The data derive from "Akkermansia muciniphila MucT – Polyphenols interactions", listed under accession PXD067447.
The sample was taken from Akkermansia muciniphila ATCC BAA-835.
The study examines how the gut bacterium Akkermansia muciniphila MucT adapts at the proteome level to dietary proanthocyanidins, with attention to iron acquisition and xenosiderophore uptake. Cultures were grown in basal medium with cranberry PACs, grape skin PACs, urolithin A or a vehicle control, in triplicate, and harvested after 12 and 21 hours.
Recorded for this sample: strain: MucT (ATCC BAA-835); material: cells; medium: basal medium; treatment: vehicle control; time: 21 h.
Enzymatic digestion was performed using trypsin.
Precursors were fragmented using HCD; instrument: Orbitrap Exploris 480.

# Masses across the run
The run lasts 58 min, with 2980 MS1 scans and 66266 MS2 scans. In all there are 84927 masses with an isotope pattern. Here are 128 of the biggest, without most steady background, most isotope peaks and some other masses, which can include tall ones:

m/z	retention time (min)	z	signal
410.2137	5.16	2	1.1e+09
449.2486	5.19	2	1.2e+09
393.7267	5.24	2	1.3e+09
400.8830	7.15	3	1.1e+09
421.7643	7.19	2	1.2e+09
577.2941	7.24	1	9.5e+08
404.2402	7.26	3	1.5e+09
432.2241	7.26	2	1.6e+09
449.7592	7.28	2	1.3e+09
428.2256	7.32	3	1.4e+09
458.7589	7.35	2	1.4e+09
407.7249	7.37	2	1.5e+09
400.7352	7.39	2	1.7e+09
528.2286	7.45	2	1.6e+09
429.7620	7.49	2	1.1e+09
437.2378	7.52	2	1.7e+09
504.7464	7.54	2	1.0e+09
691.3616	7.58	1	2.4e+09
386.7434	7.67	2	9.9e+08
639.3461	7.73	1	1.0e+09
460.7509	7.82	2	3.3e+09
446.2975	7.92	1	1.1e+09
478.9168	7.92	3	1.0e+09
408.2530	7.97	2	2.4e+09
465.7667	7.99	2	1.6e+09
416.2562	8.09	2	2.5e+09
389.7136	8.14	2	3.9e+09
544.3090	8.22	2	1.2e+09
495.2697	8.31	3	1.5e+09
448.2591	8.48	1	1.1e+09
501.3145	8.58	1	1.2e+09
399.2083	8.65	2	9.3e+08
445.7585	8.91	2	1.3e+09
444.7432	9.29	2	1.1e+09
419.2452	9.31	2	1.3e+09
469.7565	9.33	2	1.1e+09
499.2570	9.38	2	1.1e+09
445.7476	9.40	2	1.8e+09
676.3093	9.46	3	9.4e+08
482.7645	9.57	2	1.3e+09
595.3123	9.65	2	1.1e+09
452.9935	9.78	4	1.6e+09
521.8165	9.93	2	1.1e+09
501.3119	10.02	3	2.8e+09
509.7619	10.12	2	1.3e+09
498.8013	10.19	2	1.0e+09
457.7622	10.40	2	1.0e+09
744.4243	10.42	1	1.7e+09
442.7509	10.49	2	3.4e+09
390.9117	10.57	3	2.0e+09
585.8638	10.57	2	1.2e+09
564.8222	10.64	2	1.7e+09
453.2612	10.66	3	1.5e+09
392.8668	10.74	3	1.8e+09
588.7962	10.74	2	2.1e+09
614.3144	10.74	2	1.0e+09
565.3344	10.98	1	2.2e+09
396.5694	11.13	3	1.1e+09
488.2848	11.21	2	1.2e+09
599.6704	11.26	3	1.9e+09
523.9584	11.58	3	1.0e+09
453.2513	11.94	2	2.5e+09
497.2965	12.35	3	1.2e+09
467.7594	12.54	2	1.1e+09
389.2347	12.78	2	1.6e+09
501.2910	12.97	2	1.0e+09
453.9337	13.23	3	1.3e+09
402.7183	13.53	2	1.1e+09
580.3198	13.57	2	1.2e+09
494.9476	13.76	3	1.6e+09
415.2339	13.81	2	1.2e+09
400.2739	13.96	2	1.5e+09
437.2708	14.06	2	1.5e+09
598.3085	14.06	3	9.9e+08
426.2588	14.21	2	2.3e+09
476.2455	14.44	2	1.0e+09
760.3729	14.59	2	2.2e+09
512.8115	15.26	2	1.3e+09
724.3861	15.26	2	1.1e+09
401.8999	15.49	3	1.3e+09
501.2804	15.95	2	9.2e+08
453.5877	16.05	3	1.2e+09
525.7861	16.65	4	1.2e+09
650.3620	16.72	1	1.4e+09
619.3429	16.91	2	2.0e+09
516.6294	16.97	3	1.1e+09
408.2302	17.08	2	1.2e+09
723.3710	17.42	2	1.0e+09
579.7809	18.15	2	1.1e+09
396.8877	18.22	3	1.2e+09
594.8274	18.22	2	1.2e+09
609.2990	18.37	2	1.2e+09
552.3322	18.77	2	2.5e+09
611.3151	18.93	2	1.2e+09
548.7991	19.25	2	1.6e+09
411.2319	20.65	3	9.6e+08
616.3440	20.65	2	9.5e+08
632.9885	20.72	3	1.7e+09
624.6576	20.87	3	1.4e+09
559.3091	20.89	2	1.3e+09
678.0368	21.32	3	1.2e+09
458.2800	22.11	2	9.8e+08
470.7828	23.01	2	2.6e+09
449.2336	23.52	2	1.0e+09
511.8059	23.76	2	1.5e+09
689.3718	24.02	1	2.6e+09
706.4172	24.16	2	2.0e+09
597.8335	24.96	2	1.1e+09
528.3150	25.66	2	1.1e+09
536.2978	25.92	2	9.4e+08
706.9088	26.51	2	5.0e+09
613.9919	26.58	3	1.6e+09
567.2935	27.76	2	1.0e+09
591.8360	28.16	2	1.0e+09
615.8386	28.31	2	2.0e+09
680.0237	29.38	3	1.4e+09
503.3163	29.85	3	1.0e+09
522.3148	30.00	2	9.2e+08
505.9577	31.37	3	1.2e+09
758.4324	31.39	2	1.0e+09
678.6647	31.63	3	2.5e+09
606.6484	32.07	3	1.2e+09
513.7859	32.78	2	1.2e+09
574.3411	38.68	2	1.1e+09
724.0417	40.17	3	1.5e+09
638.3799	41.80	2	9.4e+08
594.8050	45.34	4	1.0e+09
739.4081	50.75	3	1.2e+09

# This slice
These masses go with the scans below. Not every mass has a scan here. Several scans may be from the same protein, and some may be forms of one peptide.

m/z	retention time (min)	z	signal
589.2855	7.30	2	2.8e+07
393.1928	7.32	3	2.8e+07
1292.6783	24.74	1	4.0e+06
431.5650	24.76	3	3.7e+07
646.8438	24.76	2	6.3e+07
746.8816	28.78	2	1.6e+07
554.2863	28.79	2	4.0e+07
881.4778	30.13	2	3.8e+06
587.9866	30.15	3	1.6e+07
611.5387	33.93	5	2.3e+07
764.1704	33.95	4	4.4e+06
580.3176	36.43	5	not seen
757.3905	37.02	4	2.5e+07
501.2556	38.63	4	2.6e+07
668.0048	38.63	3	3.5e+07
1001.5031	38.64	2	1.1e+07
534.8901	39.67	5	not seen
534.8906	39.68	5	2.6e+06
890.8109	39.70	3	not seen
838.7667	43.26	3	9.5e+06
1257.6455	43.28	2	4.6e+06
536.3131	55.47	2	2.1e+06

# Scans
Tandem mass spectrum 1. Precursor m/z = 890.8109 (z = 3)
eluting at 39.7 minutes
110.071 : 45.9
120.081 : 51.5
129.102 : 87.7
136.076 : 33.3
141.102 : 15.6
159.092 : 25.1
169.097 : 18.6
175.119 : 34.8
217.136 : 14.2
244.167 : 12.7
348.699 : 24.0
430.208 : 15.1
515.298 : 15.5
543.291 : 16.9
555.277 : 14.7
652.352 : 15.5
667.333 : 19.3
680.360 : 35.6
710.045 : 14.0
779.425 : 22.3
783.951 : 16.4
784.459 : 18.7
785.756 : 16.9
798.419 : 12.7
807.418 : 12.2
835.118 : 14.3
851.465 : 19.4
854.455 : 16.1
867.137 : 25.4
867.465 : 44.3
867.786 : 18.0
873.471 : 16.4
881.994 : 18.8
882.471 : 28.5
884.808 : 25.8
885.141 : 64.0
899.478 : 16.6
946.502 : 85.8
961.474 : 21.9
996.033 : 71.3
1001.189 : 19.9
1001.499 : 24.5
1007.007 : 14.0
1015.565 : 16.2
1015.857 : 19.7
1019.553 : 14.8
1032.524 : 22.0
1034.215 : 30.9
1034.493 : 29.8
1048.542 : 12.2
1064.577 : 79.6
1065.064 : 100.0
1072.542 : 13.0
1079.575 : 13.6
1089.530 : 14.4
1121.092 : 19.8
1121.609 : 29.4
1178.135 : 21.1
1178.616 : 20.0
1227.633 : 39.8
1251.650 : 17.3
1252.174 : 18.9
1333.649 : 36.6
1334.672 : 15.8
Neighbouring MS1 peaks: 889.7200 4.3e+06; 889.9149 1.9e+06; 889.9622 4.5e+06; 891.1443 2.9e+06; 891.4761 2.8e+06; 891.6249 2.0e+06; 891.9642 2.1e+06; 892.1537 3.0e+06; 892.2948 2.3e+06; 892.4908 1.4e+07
Proposed peptide: APFNLHVLAQEAALAALEDREHVR
Confidence: 90%
Explained peaks:
175.119,y1
348.699,y5++
854.455,y15++
946.502,y17++
996.033,y18++
1064.577,y19++
1121.092,y20++
1178.135,y21++
785.756,y21+++
1251.650,y22++
169.097,b2
430.208,b4
543.291,b5
680.360,b6
779.425,b7
141.102,a2
515.298,a5
652.352,a6
884.808,p-H2O+++
885.141,p-NH3+++
110.071,immonium H
120.081,immonium F

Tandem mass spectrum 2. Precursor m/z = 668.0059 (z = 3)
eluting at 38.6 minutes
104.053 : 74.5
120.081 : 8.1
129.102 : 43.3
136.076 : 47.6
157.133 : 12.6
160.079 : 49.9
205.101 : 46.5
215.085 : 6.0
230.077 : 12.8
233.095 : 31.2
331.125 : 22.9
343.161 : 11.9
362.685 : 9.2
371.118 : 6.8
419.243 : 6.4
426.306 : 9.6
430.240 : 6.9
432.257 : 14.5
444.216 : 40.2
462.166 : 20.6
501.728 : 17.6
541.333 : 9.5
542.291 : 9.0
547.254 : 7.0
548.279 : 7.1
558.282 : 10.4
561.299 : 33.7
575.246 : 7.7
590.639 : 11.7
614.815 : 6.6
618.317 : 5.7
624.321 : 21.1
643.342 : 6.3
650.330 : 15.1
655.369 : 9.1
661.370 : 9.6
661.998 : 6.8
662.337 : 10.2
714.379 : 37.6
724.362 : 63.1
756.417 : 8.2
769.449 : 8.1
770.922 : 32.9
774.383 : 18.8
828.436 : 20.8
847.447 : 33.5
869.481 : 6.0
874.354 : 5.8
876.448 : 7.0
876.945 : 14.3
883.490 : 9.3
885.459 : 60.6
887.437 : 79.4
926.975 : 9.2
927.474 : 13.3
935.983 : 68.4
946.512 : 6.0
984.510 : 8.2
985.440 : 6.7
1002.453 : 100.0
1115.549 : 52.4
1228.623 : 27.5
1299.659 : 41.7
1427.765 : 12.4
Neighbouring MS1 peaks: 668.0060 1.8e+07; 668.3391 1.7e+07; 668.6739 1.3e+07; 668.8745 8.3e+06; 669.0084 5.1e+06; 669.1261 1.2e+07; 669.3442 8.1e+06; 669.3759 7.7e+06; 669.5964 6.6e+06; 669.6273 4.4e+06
Proposed peptide: MTNDIKALIDYYEREK
Confidence: 99%
Explained peaks:
432.257,y3
561.299,y4
724.362,y5
362.685,y5++
444.216,y6++
1002.453,y7
501.728,y7++
1228.623,y9
614.815,y9++
1299.659,y10
650.330,y10++
1427.765,y11
714.379,y11++
770.922,y12++
828.436,y13++
885.459,y14++
590.639,y14+++
935.983,y15++
624.321,y15+++
233.095,b2
462.166,b4
575.246,b5
774.383,b7
129.102,y1-H2O
876.448,y14-H2O++
876.945,y14-NH3++
926.975,y15-H2O++
927.474,y15-NH3++
215.085,b2-H2O
205.101,a2
547.254,a5
661.998,p-H2O+++
230.077,ND internal
331.125,TND internal
343.161,NDI internal
426.306,IKAL internal
104.053,immonium M
136.076,immonium Y
662.337,p-H2O+++ isotope

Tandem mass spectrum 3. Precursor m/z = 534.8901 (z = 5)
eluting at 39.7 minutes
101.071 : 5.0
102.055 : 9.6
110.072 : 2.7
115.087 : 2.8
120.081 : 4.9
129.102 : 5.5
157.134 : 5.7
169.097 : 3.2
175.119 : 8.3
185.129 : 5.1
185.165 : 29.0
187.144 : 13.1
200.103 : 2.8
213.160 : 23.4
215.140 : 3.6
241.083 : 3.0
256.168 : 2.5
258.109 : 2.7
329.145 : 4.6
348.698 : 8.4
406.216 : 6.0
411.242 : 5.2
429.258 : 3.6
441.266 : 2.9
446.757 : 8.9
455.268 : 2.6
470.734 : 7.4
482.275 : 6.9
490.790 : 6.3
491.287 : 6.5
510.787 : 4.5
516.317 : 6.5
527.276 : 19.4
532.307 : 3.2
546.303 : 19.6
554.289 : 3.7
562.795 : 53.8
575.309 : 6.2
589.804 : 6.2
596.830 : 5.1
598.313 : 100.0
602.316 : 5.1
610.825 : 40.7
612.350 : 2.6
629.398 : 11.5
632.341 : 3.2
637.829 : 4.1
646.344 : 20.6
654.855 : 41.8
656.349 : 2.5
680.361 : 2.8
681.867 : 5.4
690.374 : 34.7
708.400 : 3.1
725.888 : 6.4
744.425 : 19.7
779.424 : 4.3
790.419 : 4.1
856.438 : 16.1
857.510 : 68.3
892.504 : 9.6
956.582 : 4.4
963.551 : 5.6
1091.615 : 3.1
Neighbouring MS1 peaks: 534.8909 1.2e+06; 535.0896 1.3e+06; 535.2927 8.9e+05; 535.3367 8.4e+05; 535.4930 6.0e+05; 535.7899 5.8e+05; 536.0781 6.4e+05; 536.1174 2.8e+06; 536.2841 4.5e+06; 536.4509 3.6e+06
Same neutral mass as scan 1, at another charge and at about the same time. The peaks in common include scan 1's b2, b7, y1 and y5++.
Proposed peptide: APFNLHVLAQEAALAALEDREHVR
Confidence: 99%
Explained peaks:
175.119,y1
348.698,y5++
406.216,y6++
470.734,y7++
527.276,y8++
562.795,y9++
598.313,y10++
654.855,y11++
690.374,y12++
725.888,y13++
790.419,y14++
169.097,b2
779.424,b7
892.504,b8
446.757,b8++
963.551,b9
482.275,b9++
546.303,b10++
610.825,b11++
646.344,b12++
681.867,b13++
589.804,y10-NH3++
602.316,b11-NH3++
637.829,b12-NH3++
157.134,LA-CO internal
185.129,LA internal
185.165,VL-CO internal
200.103,AQ internal
213.160,VL internal
256.168,AAL internal
258.109,QE internal
329.145,AQE internal
101.071,immonium Q
102.055,immonium E
110.072,immonium H
120.081,immonium F

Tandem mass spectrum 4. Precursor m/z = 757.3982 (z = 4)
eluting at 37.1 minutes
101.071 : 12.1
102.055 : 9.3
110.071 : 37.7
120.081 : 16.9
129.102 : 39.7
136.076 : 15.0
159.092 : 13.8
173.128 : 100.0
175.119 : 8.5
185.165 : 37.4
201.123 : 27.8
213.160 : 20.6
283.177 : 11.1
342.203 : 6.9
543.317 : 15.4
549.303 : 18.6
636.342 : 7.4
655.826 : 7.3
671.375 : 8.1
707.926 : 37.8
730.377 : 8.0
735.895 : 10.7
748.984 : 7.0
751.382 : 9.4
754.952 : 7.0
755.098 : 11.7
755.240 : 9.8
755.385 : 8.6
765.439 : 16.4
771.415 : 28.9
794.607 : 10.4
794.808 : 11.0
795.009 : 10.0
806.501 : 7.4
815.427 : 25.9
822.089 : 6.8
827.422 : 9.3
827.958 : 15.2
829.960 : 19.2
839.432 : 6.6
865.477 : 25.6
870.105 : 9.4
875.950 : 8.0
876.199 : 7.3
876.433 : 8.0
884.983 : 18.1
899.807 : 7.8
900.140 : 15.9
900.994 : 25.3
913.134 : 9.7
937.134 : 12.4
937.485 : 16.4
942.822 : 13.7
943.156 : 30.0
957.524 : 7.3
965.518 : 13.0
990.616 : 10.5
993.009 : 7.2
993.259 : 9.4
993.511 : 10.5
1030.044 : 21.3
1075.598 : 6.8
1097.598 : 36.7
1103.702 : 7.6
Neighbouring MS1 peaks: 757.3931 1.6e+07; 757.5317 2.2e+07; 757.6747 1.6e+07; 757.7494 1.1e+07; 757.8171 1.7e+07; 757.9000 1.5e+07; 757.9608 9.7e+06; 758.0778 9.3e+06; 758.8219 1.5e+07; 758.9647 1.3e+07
Proposed peptide: SIESFANQHVLELVAYQPGKPIEETAR
Confidence: 90%
Explained peaks:
175.119,y1
815.427,y7
1097.598,y10
549.303,y10++
730.377,y13++
957.524,y17++
1075.598,y19++
899.807,y24+++
942.822,y25+++
201.123,b2
173.128,a2
283.177,PGK internal
342.203,VLE internal
101.071,immonium Q
102.055,immonium E
110.071,immonium H
120.081,immonium F
136.076,immonium Y
900.140,y24+++ isotope
943.156,y25+++ isotope

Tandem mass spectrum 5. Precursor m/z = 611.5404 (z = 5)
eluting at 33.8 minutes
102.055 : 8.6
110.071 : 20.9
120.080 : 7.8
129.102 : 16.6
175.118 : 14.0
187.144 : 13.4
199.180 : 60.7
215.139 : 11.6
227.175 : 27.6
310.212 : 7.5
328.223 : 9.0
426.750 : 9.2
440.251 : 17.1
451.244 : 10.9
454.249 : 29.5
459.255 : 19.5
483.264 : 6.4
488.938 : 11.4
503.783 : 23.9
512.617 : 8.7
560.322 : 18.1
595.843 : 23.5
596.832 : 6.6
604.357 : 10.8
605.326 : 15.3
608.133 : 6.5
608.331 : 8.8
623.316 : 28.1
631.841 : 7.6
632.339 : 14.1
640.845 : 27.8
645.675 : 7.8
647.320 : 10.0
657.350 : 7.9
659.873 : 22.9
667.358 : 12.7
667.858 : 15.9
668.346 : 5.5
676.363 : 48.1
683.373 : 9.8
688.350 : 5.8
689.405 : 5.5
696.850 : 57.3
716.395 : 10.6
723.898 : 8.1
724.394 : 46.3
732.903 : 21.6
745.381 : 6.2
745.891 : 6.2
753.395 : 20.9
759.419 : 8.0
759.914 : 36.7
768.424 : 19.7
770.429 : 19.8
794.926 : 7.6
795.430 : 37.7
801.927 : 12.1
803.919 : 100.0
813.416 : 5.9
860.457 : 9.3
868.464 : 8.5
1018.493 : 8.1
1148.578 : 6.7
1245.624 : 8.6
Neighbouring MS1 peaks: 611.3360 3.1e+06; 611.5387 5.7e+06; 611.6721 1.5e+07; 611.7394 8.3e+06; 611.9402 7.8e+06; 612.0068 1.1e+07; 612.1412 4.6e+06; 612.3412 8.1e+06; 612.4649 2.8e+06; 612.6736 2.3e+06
Proposed peptide: ARAPFNLHVLAQEAALAALEDREHVRR
Confidence: 99%
Explained peaks:
175.118,y1
426.750,y6++
605.326,y9++
640.845,y10++
676.363,y11++
451.244,y11+++
732.903,y12++
488.938,y12+++
768.424,y13++
512.617,y13+++
868.464,y15++
645.675,y17+++
683.373,y18+++
716.395,y19+++
657.350,b6
770.429,b7
454.249,b8++
503.783,b9++
560.322,b10++
595.843,b11++
659.873,b12++
440.251,b12+++
724.394,b13++
483.264,b13+++
759.914,b14++
795.430,b15++
631.841,y10-H2O++
667.358,y11-H2O++
723.898,y12-H2O++
759.419,y13-H2O++
608.133,p-NH3^5
102.055,immonium E
110.071,immonium H
120.080,immonium F
608.331,p-NH3^5 isotope
667.858,y11-H2O++ isotope

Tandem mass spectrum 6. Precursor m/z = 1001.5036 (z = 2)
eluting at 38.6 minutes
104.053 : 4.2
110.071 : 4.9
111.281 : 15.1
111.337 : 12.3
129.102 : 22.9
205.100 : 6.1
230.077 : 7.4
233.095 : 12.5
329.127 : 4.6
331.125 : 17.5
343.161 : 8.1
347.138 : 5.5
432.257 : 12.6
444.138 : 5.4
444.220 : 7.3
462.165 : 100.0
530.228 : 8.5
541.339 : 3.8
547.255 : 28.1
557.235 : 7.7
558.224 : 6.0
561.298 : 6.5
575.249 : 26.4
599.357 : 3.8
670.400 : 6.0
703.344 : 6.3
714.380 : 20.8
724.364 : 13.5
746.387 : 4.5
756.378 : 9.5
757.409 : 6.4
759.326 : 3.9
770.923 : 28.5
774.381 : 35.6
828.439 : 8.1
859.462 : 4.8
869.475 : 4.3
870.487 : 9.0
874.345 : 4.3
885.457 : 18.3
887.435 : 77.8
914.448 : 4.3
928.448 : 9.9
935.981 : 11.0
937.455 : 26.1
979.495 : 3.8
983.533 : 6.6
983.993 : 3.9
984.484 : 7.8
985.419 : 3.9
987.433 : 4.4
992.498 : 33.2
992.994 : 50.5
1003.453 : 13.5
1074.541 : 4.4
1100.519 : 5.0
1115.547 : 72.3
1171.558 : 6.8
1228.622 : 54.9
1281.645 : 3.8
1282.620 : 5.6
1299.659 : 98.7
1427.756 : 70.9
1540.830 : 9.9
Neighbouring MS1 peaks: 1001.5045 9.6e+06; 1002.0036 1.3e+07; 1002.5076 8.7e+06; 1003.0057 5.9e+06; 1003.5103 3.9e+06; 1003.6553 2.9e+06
The same neutral mass as scan 2, at another charge and at about the same time. The peaks in common include that scan's y9, y10, y11, y11++, y12++, y13++, y14++ and y15++.
Proposed peptide: MTNDIKALIDYYEREK
Confidence: 99%
Explained peaks:
432.257,y3
561.298,y4
724.364,y5
1115.547,y8
1228.622,y9
1299.659,y10
1427.756,y11
714.380,y11++
1540.830,y12
770.923,y12++
828.439,y13++
885.457,y14++
935.981,y15++
233.095,b2
347.138,b3
462.165,b4
575.249,b5
703.344,b6
774.381,b7
928.448,b15++
129.102,y1-H2O
985.419,y7-NH3
1281.645,y10-H2O
329.127,b3-H2O
557.235,b5-H2O
558.224,b5-NH3
756.378,b7-H2O
205.100,a2
547.255,a5
746.387,a7
992.498,p-H2O++
992.994,p-NH3++
230.077,ND internal
331.125,TND internal
343.161,NDI internal
104.053,immonium M

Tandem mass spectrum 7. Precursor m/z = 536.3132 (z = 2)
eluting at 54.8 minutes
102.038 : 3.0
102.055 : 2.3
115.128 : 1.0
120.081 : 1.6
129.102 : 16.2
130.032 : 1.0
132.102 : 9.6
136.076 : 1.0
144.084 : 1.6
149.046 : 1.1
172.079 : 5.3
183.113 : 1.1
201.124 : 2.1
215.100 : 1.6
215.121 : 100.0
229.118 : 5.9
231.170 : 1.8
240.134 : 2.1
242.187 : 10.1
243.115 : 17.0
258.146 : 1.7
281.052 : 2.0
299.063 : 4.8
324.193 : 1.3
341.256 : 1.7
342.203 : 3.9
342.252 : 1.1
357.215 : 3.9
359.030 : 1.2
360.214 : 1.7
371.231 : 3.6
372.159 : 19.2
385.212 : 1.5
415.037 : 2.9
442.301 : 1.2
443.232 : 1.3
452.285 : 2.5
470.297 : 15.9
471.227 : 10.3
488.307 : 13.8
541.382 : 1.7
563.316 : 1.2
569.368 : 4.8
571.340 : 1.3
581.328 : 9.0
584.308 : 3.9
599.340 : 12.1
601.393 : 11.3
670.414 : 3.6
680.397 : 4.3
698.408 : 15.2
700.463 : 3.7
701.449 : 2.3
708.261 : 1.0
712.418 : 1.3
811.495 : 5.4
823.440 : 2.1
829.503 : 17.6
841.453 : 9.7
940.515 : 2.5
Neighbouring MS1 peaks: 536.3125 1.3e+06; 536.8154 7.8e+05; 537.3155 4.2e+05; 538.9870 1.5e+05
Proposed peptide: [+26.0157]-CIEVLKEVL
Confidence: 90%
Explained peaks:
132.102,y1
231.170,y2
360.214,y3
488.307,y4
601.393,y5
700.463,y6
829.503,y7
130.032,b1
243.115,b2
372.159,b3
471.227,b4
584.308,b5
712.418,b6
841.453,b7
940.515,b8
342.203,y3-H2O
470.297,y4-H2O
811.495,y7-H2O
823.440,b7-H2O
102.038,a1
215.121,a2
443.232,a4
201.124,EV-CO internal
229.118,EV internal
240.134,KE-H2O internal
242.187,LK internal
258.146,KE internal
341.256,VLK internal
357.215,KEV internal
371.231,LKE internal
102.055,immonium E

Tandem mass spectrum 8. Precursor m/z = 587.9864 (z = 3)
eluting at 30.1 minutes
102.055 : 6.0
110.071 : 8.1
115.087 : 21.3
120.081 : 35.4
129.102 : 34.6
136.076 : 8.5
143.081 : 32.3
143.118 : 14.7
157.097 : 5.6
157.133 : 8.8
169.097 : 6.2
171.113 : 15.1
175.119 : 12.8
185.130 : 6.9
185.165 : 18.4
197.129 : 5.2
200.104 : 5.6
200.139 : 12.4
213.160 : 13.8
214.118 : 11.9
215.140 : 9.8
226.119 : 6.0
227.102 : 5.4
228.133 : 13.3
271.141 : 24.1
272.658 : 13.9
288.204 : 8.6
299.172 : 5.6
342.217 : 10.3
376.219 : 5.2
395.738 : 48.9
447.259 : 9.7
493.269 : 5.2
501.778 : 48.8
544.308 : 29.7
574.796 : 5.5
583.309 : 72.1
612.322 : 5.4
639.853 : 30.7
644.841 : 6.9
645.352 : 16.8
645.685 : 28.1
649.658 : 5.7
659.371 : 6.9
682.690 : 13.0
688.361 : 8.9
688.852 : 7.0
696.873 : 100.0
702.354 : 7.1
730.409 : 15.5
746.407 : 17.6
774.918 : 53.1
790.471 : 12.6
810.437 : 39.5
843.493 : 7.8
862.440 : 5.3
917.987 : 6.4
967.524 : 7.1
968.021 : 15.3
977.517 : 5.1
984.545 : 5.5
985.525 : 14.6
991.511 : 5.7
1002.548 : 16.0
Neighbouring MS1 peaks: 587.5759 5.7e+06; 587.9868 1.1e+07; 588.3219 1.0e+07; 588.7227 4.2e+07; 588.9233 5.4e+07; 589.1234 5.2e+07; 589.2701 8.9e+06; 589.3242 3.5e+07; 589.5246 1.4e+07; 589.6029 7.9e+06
Proposed peptide: AAAGVNIYPDGAAFRLR
Confidence: 99%
Explained peaks:
175.119,y1
288.204,y2
790.471,y7
395.738,y7++
1002.548,y9
501.778,y9++
583.309,y10++
639.853,y11++
696.873,y12++
746.407,y13++
774.918,y14++
810.437,y15++
143.081,b2
214.118,b3
271.141,b4
984.545,y9-H2O
985.525,y9-NH3
493.269,y9-NH3++
574.796,y10-NH3++
688.361,y12-NH3++
115.087,a2
129.102,GV-CO internal
157.097,GV internal
200.104,AAG internal
200.139,NI-CO internal
228.133,NI internal
299.172,AAGV internal
120.081,immonium F
136.076,immonium Y
Another precursor seems to contribute: VLTPEEAASLIKHGHHIGLSGFTPAGTAK/5 at m/z 588.72, with b2 213.160, y4 376.219, y5 447.259, y6 544.308, y7 645.352

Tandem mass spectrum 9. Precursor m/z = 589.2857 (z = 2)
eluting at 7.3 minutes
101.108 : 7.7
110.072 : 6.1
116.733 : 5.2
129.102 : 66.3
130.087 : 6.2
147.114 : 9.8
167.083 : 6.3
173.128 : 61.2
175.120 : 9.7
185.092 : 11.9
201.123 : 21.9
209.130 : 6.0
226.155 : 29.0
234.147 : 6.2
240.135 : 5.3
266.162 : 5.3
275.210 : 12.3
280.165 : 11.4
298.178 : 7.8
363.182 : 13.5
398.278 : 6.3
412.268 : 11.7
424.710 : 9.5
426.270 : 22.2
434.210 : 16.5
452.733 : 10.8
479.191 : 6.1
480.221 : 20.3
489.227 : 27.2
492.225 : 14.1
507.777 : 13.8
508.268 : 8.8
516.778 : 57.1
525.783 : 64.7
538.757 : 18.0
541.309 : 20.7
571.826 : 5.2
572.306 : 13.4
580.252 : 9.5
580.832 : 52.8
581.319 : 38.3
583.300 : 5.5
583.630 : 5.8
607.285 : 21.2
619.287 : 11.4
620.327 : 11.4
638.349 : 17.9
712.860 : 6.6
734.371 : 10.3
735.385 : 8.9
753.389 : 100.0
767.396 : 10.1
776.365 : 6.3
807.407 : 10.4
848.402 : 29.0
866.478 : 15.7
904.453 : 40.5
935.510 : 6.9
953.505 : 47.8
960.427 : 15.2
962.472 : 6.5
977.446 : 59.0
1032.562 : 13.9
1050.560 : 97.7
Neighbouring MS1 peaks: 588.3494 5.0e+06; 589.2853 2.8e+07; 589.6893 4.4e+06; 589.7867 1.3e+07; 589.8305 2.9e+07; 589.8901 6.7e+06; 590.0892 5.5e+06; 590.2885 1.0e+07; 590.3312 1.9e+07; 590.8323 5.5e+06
Proposed peptide: TVENNKEGMR
Confidence: 99%
Explained peaks:
175.120,y1
363.182,y3
492.225,y4
620.327,y5
734.371,y6
848.402,y7
424.710,y7++
977.446,y8
489.227,y8++
538.757,y9++
201.123,b2
960.427,y8-NH3
480.221,y8-H2O++
173.128,a2
101.108,immonium K
Another precursor seems to contribute: KPSIPDEHKK/2 at m/z 589.83, with y1 147.114, b2 226.155, y2 275.210, y3 412.268, b4 426.270, y4 541.309, b6 638.349, y6 753.389, b7 767.396, y7 866.478, b8 904.453, y8 953.505, y9 1050.560

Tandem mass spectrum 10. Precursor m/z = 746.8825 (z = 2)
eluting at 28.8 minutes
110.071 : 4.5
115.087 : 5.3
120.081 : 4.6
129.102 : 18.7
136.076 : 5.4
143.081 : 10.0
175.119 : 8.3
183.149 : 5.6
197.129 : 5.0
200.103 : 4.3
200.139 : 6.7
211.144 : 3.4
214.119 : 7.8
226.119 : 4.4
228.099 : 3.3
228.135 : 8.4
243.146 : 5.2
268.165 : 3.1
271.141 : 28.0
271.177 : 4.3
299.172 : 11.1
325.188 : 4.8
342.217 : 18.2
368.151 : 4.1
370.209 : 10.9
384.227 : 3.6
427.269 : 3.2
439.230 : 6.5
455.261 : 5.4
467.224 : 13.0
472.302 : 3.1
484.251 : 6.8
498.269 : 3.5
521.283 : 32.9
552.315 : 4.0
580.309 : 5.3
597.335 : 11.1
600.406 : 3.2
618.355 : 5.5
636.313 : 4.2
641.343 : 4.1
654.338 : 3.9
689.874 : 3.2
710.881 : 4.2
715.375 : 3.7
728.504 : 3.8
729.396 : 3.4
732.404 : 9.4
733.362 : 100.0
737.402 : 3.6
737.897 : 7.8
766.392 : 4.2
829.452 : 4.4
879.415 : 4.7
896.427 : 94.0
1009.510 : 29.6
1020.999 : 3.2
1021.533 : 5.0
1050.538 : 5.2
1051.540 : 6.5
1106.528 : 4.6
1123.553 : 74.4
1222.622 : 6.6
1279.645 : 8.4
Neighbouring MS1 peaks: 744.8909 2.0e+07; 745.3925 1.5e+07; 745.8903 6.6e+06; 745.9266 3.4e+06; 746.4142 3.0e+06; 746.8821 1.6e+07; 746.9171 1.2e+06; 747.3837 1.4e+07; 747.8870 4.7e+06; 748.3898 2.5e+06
Relative to scan 8, the neutral mass is about 269.19 Da lighter. The peaks in common include that scan's b2, b3, b4 and y1. Moved by the same mass: scan 8's y7 to 521.283 (y5 here), y9 to 733.362 (y7 here).
Proposed peptide: AAAGVNIYPDGAAFR
Confidence: 99%
Explained peaks:
175.119,y1
521.283,y5
636.313,y6
733.362,y7
896.427,y8
1009.510,y9
1123.553,y10
1222.622,y11
1279.645,y12
143.081,b2
214.119,b3
271.141,b4
370.209,b5
484.251,b6
597.335,b7
1106.528,y10-NH3
467.224,b6-NH3
580.309,b7-NH3
115.087,a2
243.146,a4
200.103,AAG internal
200.139,NI-CO internal
228.135,NI internal
299.172,AAGV internal
120.081,immonium F
136.076,immonium Y

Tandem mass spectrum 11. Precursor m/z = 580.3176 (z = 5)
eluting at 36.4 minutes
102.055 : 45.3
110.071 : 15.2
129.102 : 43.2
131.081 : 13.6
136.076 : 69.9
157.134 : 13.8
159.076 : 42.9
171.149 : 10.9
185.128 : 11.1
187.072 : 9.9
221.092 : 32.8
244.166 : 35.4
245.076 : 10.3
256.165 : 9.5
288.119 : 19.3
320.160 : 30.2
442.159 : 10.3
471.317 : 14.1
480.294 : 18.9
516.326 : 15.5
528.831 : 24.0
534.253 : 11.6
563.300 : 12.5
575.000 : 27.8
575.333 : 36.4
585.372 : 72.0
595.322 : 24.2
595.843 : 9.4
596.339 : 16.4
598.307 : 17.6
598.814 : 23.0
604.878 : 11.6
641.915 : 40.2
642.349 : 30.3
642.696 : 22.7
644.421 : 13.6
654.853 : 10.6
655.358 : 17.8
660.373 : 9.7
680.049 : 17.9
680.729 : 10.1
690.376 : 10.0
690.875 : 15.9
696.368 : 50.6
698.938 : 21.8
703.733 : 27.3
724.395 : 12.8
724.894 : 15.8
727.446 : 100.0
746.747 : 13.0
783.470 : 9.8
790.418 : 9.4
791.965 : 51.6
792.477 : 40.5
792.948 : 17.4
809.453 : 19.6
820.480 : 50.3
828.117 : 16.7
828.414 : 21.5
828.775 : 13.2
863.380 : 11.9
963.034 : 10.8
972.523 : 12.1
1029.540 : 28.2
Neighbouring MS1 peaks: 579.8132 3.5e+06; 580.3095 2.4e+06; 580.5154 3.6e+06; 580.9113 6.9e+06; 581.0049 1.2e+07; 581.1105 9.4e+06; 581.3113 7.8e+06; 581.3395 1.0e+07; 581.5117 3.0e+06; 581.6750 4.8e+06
Compared with scan 5, this peptide measures about 156.11 Da lighter. The peaks in common include scan 5's b11++ and b13++. Moved by the same mass, divided by the ion's charge: scan 5's y11++ to 598.307 (y10++ here), y12++ to 654.853 (y11++ here), y13++ to 690.376 (y12++ here), y15++ to 790.418 (y14++ here).
Proposed peptide: ARAPFNLHVLAQEAALAALEDREHVR
Confidence: 60%
Explained peaks:
598.307,y10++
654.853,y11++
690.376,y12++
790.418,y14++
595.843,b11++
724.395,b13++
102.055,immonium E
110.071,immonium H
598.814,y10++ isotope
690.875,y12++ isotope
724.894,b13++ isotope

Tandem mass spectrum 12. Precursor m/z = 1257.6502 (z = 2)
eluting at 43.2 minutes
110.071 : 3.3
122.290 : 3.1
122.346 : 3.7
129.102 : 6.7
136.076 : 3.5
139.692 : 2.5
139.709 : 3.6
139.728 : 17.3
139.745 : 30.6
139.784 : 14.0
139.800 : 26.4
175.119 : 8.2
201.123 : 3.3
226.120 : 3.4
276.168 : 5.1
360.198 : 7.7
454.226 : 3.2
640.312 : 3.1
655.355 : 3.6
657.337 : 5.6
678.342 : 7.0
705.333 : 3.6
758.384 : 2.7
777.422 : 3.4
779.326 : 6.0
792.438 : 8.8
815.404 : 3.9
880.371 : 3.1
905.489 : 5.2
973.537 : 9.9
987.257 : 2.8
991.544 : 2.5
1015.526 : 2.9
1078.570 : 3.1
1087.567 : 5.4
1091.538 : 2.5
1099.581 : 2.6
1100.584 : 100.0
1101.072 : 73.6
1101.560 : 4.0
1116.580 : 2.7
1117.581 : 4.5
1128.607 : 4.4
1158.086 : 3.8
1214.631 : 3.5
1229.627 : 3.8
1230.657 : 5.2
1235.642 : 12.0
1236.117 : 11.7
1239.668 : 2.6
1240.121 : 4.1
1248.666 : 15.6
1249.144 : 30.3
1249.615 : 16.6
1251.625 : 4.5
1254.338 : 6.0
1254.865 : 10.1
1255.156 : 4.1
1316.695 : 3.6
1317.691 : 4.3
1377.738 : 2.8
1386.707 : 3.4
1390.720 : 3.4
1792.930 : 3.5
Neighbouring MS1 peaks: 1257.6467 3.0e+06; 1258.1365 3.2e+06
Proposed peptide: AQDGYGLPEWIRISIGTPAENAR
Confidence: 90%
Explained peaks:
175.119,y1
360.198,y3
657.337,y6
758.384,y7
815.404,y8
1015.526,y10
1128.607,y11
792.438,y14++
905.489,y16++
1100.584,y20++
1158.086,y21++
705.333,b7
1386.707,b12
640.312,y6-NH3
1792.930,y16-NH3
1248.666,p-H2O++
1249.144,p-NH3++
136.076,immonium Y

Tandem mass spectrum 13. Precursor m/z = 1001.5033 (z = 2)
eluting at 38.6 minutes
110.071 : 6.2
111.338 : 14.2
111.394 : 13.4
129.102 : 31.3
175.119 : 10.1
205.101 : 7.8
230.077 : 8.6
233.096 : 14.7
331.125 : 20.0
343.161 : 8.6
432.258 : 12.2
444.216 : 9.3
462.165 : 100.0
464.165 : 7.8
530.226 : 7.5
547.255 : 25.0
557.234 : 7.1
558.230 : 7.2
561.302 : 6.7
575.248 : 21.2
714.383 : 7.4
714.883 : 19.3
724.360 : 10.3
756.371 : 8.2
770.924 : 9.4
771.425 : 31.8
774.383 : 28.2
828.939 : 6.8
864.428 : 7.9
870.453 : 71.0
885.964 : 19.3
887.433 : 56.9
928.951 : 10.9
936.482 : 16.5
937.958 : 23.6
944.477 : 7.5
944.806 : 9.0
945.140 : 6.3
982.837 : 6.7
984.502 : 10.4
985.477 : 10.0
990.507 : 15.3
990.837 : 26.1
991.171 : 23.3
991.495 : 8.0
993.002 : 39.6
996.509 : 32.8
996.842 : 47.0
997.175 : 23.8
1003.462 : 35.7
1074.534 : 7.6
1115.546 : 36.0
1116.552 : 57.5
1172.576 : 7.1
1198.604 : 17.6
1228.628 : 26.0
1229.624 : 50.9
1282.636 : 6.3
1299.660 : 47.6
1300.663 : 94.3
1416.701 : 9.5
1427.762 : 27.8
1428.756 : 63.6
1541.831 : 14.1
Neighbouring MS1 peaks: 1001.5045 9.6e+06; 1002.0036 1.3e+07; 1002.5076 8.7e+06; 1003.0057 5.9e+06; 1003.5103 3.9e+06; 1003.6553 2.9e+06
Same precursor as scan 6 and at about the same time. The peaks in common include that scan's y4, y5, y8, y9, y10, y11, y11++ and y12++.
Proposed peptide: MTNDIKALIDYYEREK
Confidence: 99%
Explained peaks:
432.258,y3
561.302,y4
724.360,y5
887.433,y6
1115.546,y8
1228.628,y9
1299.660,y10
1427.762,y11
714.383,y11++
770.924,y12++
233.096,b2
462.165,b4
575.248,b5
774.383,b7
129.102,y1-H2O
1282.636,y10-NH3
557.234,b5-H2O
558.230,b5-NH3
756.371,b7-H2O
870.453,b8-NH3
205.101,a2
547.255,a5
993.002,p-NH3++
331.125,TND internal
343.161,NDI internal

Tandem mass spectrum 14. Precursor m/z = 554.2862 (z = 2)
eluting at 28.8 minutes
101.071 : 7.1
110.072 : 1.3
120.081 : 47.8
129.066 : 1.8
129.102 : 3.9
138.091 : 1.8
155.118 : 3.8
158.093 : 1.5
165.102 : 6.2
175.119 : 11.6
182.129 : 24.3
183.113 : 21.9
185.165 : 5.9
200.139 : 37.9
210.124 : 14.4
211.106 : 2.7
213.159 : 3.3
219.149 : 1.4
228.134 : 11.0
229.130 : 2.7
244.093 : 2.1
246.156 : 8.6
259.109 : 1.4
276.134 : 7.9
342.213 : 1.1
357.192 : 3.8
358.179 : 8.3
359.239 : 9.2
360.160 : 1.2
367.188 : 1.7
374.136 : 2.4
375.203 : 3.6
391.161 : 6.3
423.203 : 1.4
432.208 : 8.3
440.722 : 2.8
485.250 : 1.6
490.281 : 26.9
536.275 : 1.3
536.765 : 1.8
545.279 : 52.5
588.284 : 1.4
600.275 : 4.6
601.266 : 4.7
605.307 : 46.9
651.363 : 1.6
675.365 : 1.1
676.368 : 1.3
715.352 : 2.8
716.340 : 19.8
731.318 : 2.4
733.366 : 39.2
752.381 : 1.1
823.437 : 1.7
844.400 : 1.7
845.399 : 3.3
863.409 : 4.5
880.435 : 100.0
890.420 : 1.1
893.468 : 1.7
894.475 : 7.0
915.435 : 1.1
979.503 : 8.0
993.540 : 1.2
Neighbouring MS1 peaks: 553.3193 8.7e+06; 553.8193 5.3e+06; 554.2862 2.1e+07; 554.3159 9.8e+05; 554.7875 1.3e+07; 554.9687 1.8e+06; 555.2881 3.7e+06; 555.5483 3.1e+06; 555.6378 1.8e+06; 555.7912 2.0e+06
Proposed peptide: QVFQDMLAR
Confidence: 99%
Explained peaks:
175.119,y1
246.156,y2
359.239,y3
490.281,y4
605.307,y5
733.366,y6
367.188,y6++
880.435,y7
440.722,y7++
979.503,y8
228.134,b2
375.203,b3
158.093,y1-NH3
229.130,y2-NH3
342.213,y3-NH3
588.284,y5-NH3
715.352,y6-H2O
716.340,y6-NH3
863.409,y7-NH3
432.208,y7-NH3++
210.124,b2-H2O
211.106,b2-NH3
357.192,b3-H2O
358.179,b3-NH3
485.250,b4-H2O
600.275,b5-H2O
601.266,b5-NH3
731.318,b6-H2O
844.400,b7-H2O
915.435,b8-H2O
101.071,a1
200.139,a2
545.279,p-H2O++
244.093,QD internal
276.134,FQ internal
360.160,DML internal
391.161,FQD internal
120.081,immonium F

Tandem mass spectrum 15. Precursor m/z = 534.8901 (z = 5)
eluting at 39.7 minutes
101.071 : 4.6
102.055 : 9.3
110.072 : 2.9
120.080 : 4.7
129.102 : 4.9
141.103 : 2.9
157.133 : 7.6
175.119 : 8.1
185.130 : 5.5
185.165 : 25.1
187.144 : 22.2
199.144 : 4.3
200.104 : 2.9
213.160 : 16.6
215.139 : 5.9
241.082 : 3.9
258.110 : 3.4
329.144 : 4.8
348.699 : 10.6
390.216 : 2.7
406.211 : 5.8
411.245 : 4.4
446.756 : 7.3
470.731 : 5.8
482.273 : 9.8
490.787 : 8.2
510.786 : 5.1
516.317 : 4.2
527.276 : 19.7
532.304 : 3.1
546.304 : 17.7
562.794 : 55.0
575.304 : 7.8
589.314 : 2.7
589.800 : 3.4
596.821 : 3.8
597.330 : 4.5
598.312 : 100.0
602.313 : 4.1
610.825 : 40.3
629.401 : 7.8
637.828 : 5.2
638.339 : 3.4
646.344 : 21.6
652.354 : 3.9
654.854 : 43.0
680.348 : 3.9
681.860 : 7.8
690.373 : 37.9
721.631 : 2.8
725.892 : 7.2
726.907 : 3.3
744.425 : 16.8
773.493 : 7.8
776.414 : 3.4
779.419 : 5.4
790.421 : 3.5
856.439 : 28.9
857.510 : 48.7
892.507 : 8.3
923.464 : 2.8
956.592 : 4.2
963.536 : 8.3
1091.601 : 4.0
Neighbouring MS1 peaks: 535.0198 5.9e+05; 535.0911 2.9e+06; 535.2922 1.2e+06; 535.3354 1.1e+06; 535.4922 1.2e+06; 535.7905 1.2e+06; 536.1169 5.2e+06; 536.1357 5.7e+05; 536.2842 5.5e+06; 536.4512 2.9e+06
Same precursor as scan 3 and at about the same time. Recurring here: that scan's y6++, y7++, y8++, y9++, y10++, y11++, y12++ and y13++.
Proposed peptide: APFNLHVLAQEAALAALEDREHVR
Confidence: 99%
Explained peaks:
175.119,y1
411.245,y3
348.699,y5++
406.211,y6++
470.731,y7++
527.276,y8++
562.794,y9++
598.312,y10++
654.854,y11++
690.373,y12++
725.892,y13++
680.348,b6
779.419,b7
390.216,b7++
892.507,b8
446.756,b8++
963.536,b9
482.273,b9++
1091.601,b10
546.304,b10++
610.825,b11++
646.344,b12++
681.860,b13++
589.800,y10-NH3++
602.313,b11-NH3++
637.828,b12-NH3++
141.103,a2
652.354,a6
157.133,LA-CO internal
185.130,LA internal
185.165,VL-CO internal
200.104,AQ internal
213.160,VL internal
258.110,QE internal
329.144,AQE internal
101.071,immonium Q
102.055,immonium E
110.072,immonium H
120.080,immonium F

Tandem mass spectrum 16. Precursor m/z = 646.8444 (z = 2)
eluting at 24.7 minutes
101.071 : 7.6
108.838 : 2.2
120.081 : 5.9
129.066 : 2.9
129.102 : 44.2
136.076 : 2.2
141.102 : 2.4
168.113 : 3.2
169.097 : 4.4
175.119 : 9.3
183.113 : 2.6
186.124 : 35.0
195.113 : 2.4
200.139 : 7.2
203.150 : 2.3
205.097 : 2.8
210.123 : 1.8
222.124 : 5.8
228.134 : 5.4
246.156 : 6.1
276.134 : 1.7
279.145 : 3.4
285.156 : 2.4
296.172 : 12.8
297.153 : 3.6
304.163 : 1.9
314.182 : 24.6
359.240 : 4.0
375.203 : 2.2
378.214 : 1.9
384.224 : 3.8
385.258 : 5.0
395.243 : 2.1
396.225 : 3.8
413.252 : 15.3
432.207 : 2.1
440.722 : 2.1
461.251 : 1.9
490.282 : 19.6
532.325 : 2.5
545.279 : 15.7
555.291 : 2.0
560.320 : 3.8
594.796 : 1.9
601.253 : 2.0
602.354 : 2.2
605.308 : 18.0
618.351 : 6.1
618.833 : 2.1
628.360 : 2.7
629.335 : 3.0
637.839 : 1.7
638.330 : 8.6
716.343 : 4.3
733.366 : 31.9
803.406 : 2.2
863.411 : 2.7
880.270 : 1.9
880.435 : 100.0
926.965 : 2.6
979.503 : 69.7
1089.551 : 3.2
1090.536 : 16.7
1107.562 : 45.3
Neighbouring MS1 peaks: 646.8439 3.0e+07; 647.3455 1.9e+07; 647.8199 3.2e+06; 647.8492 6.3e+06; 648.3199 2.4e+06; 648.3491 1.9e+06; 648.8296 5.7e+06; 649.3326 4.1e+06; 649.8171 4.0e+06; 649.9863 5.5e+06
Relative to scan 14, the neutral mass is about 185.12 Da heavier. Recurring here: that scan's y2, y3, y4, y5, y6, y7, y7++ and y8. Shifted by that mass: that scan's b2 to 413.252 (b4 here), b3 to 560.320 (b5 here).
Proposed peptide: GKQVFQDMLAR
Confidence: 99%
Explained peaks:
175.119,y1
246.156,y2
359.240,y3
490.282,y4
605.308,y5
733.366,y6
880.435,y7
440.722,y7++
979.503,y8
1107.562,y9
186.124,b2
314.182,b3
413.252,b4
560.320,b5
803.406,b7
716.343,y6-NH3
863.411,y7-NH3
432.207,y7-NH3++
1089.551,y9-H2O
1090.536,y9-NH3
545.279,y9-H2O++
168.113,b2-H2O
169.097,b2-NH3
296.172,b3-H2O
297.153,b3-NH3
395.243,b4-H2O
396.225,b4-NH3
385.258,a4
532.325,a5
637.839,p-H2O++
638.330,p-NH3++
200.139,QV-CO internal
228.134,QV internal
276.134,FQ internal
375.203,QVF internal
101.071,immonium Q
120.081,immonium F

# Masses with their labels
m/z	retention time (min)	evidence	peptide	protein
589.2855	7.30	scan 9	TVENNKEGMR	hisC
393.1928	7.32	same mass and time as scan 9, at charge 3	TVENNKEGMR	hisC
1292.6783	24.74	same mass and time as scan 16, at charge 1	GKQVFQDMLAR	hisC
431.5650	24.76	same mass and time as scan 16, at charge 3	GKQVFQDMLAR	hisC
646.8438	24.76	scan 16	GKQVFQDMLAR	hisC
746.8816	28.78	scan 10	AAAGVNIYPDGAAFR	hisC
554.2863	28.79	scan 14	QVFQDMLAR	hisC
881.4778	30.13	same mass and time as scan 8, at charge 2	AAAGVNIYPDGAAFRLR	hisC
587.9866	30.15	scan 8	AAAGVNIYPDGAAFRLR	hisC
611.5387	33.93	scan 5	ARAPFNLHVLAQEAALAALEDREHVRR	hisC
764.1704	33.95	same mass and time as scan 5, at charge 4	ARAPFNLHVLAQEAALAALEDREHVRR	hisC
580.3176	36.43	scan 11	ARAPFNLHVLAQEAALAALEDREHVR (uncertain)	hisC, if the peptide is right
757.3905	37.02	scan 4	SIESFANQHVLELVAYQPGKPIEETAR	hisC
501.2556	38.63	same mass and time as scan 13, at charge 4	MTNDIKALIDYYEREK	nusA
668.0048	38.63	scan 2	MTNDIKALIDYYEREK	nusA
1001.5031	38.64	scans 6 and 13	MTNDIKALIDYYEREK	nusA
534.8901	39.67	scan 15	APFNLHVLAQEAALAALEDREHVR	hisC
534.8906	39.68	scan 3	APFNLHVLAQEAALAALEDREHVR	hisC
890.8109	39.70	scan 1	APFNLHVLAQEAALAALEDREHVR	hisC
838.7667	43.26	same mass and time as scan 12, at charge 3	AQDGYGLPEWIRISIGTPAENAR	hisC
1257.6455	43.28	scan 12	AQDGYGLPEWIRISIGTPAENAR	hisC
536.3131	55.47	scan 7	[+26.0157]-CIEVLKEVL	hisC

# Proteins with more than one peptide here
- Scans 1, 3, 4, 5, 7, 8, 9, 10, 12, 14, 15 and 16: 10 peptides of Histidinol-phosphate aminotransferase (hisC, B2UPR9). These scans cover residues 2-28, 60-76, 252-288, 316-326 and 332-363 of its 363 residues. Scan 11 may belong here too.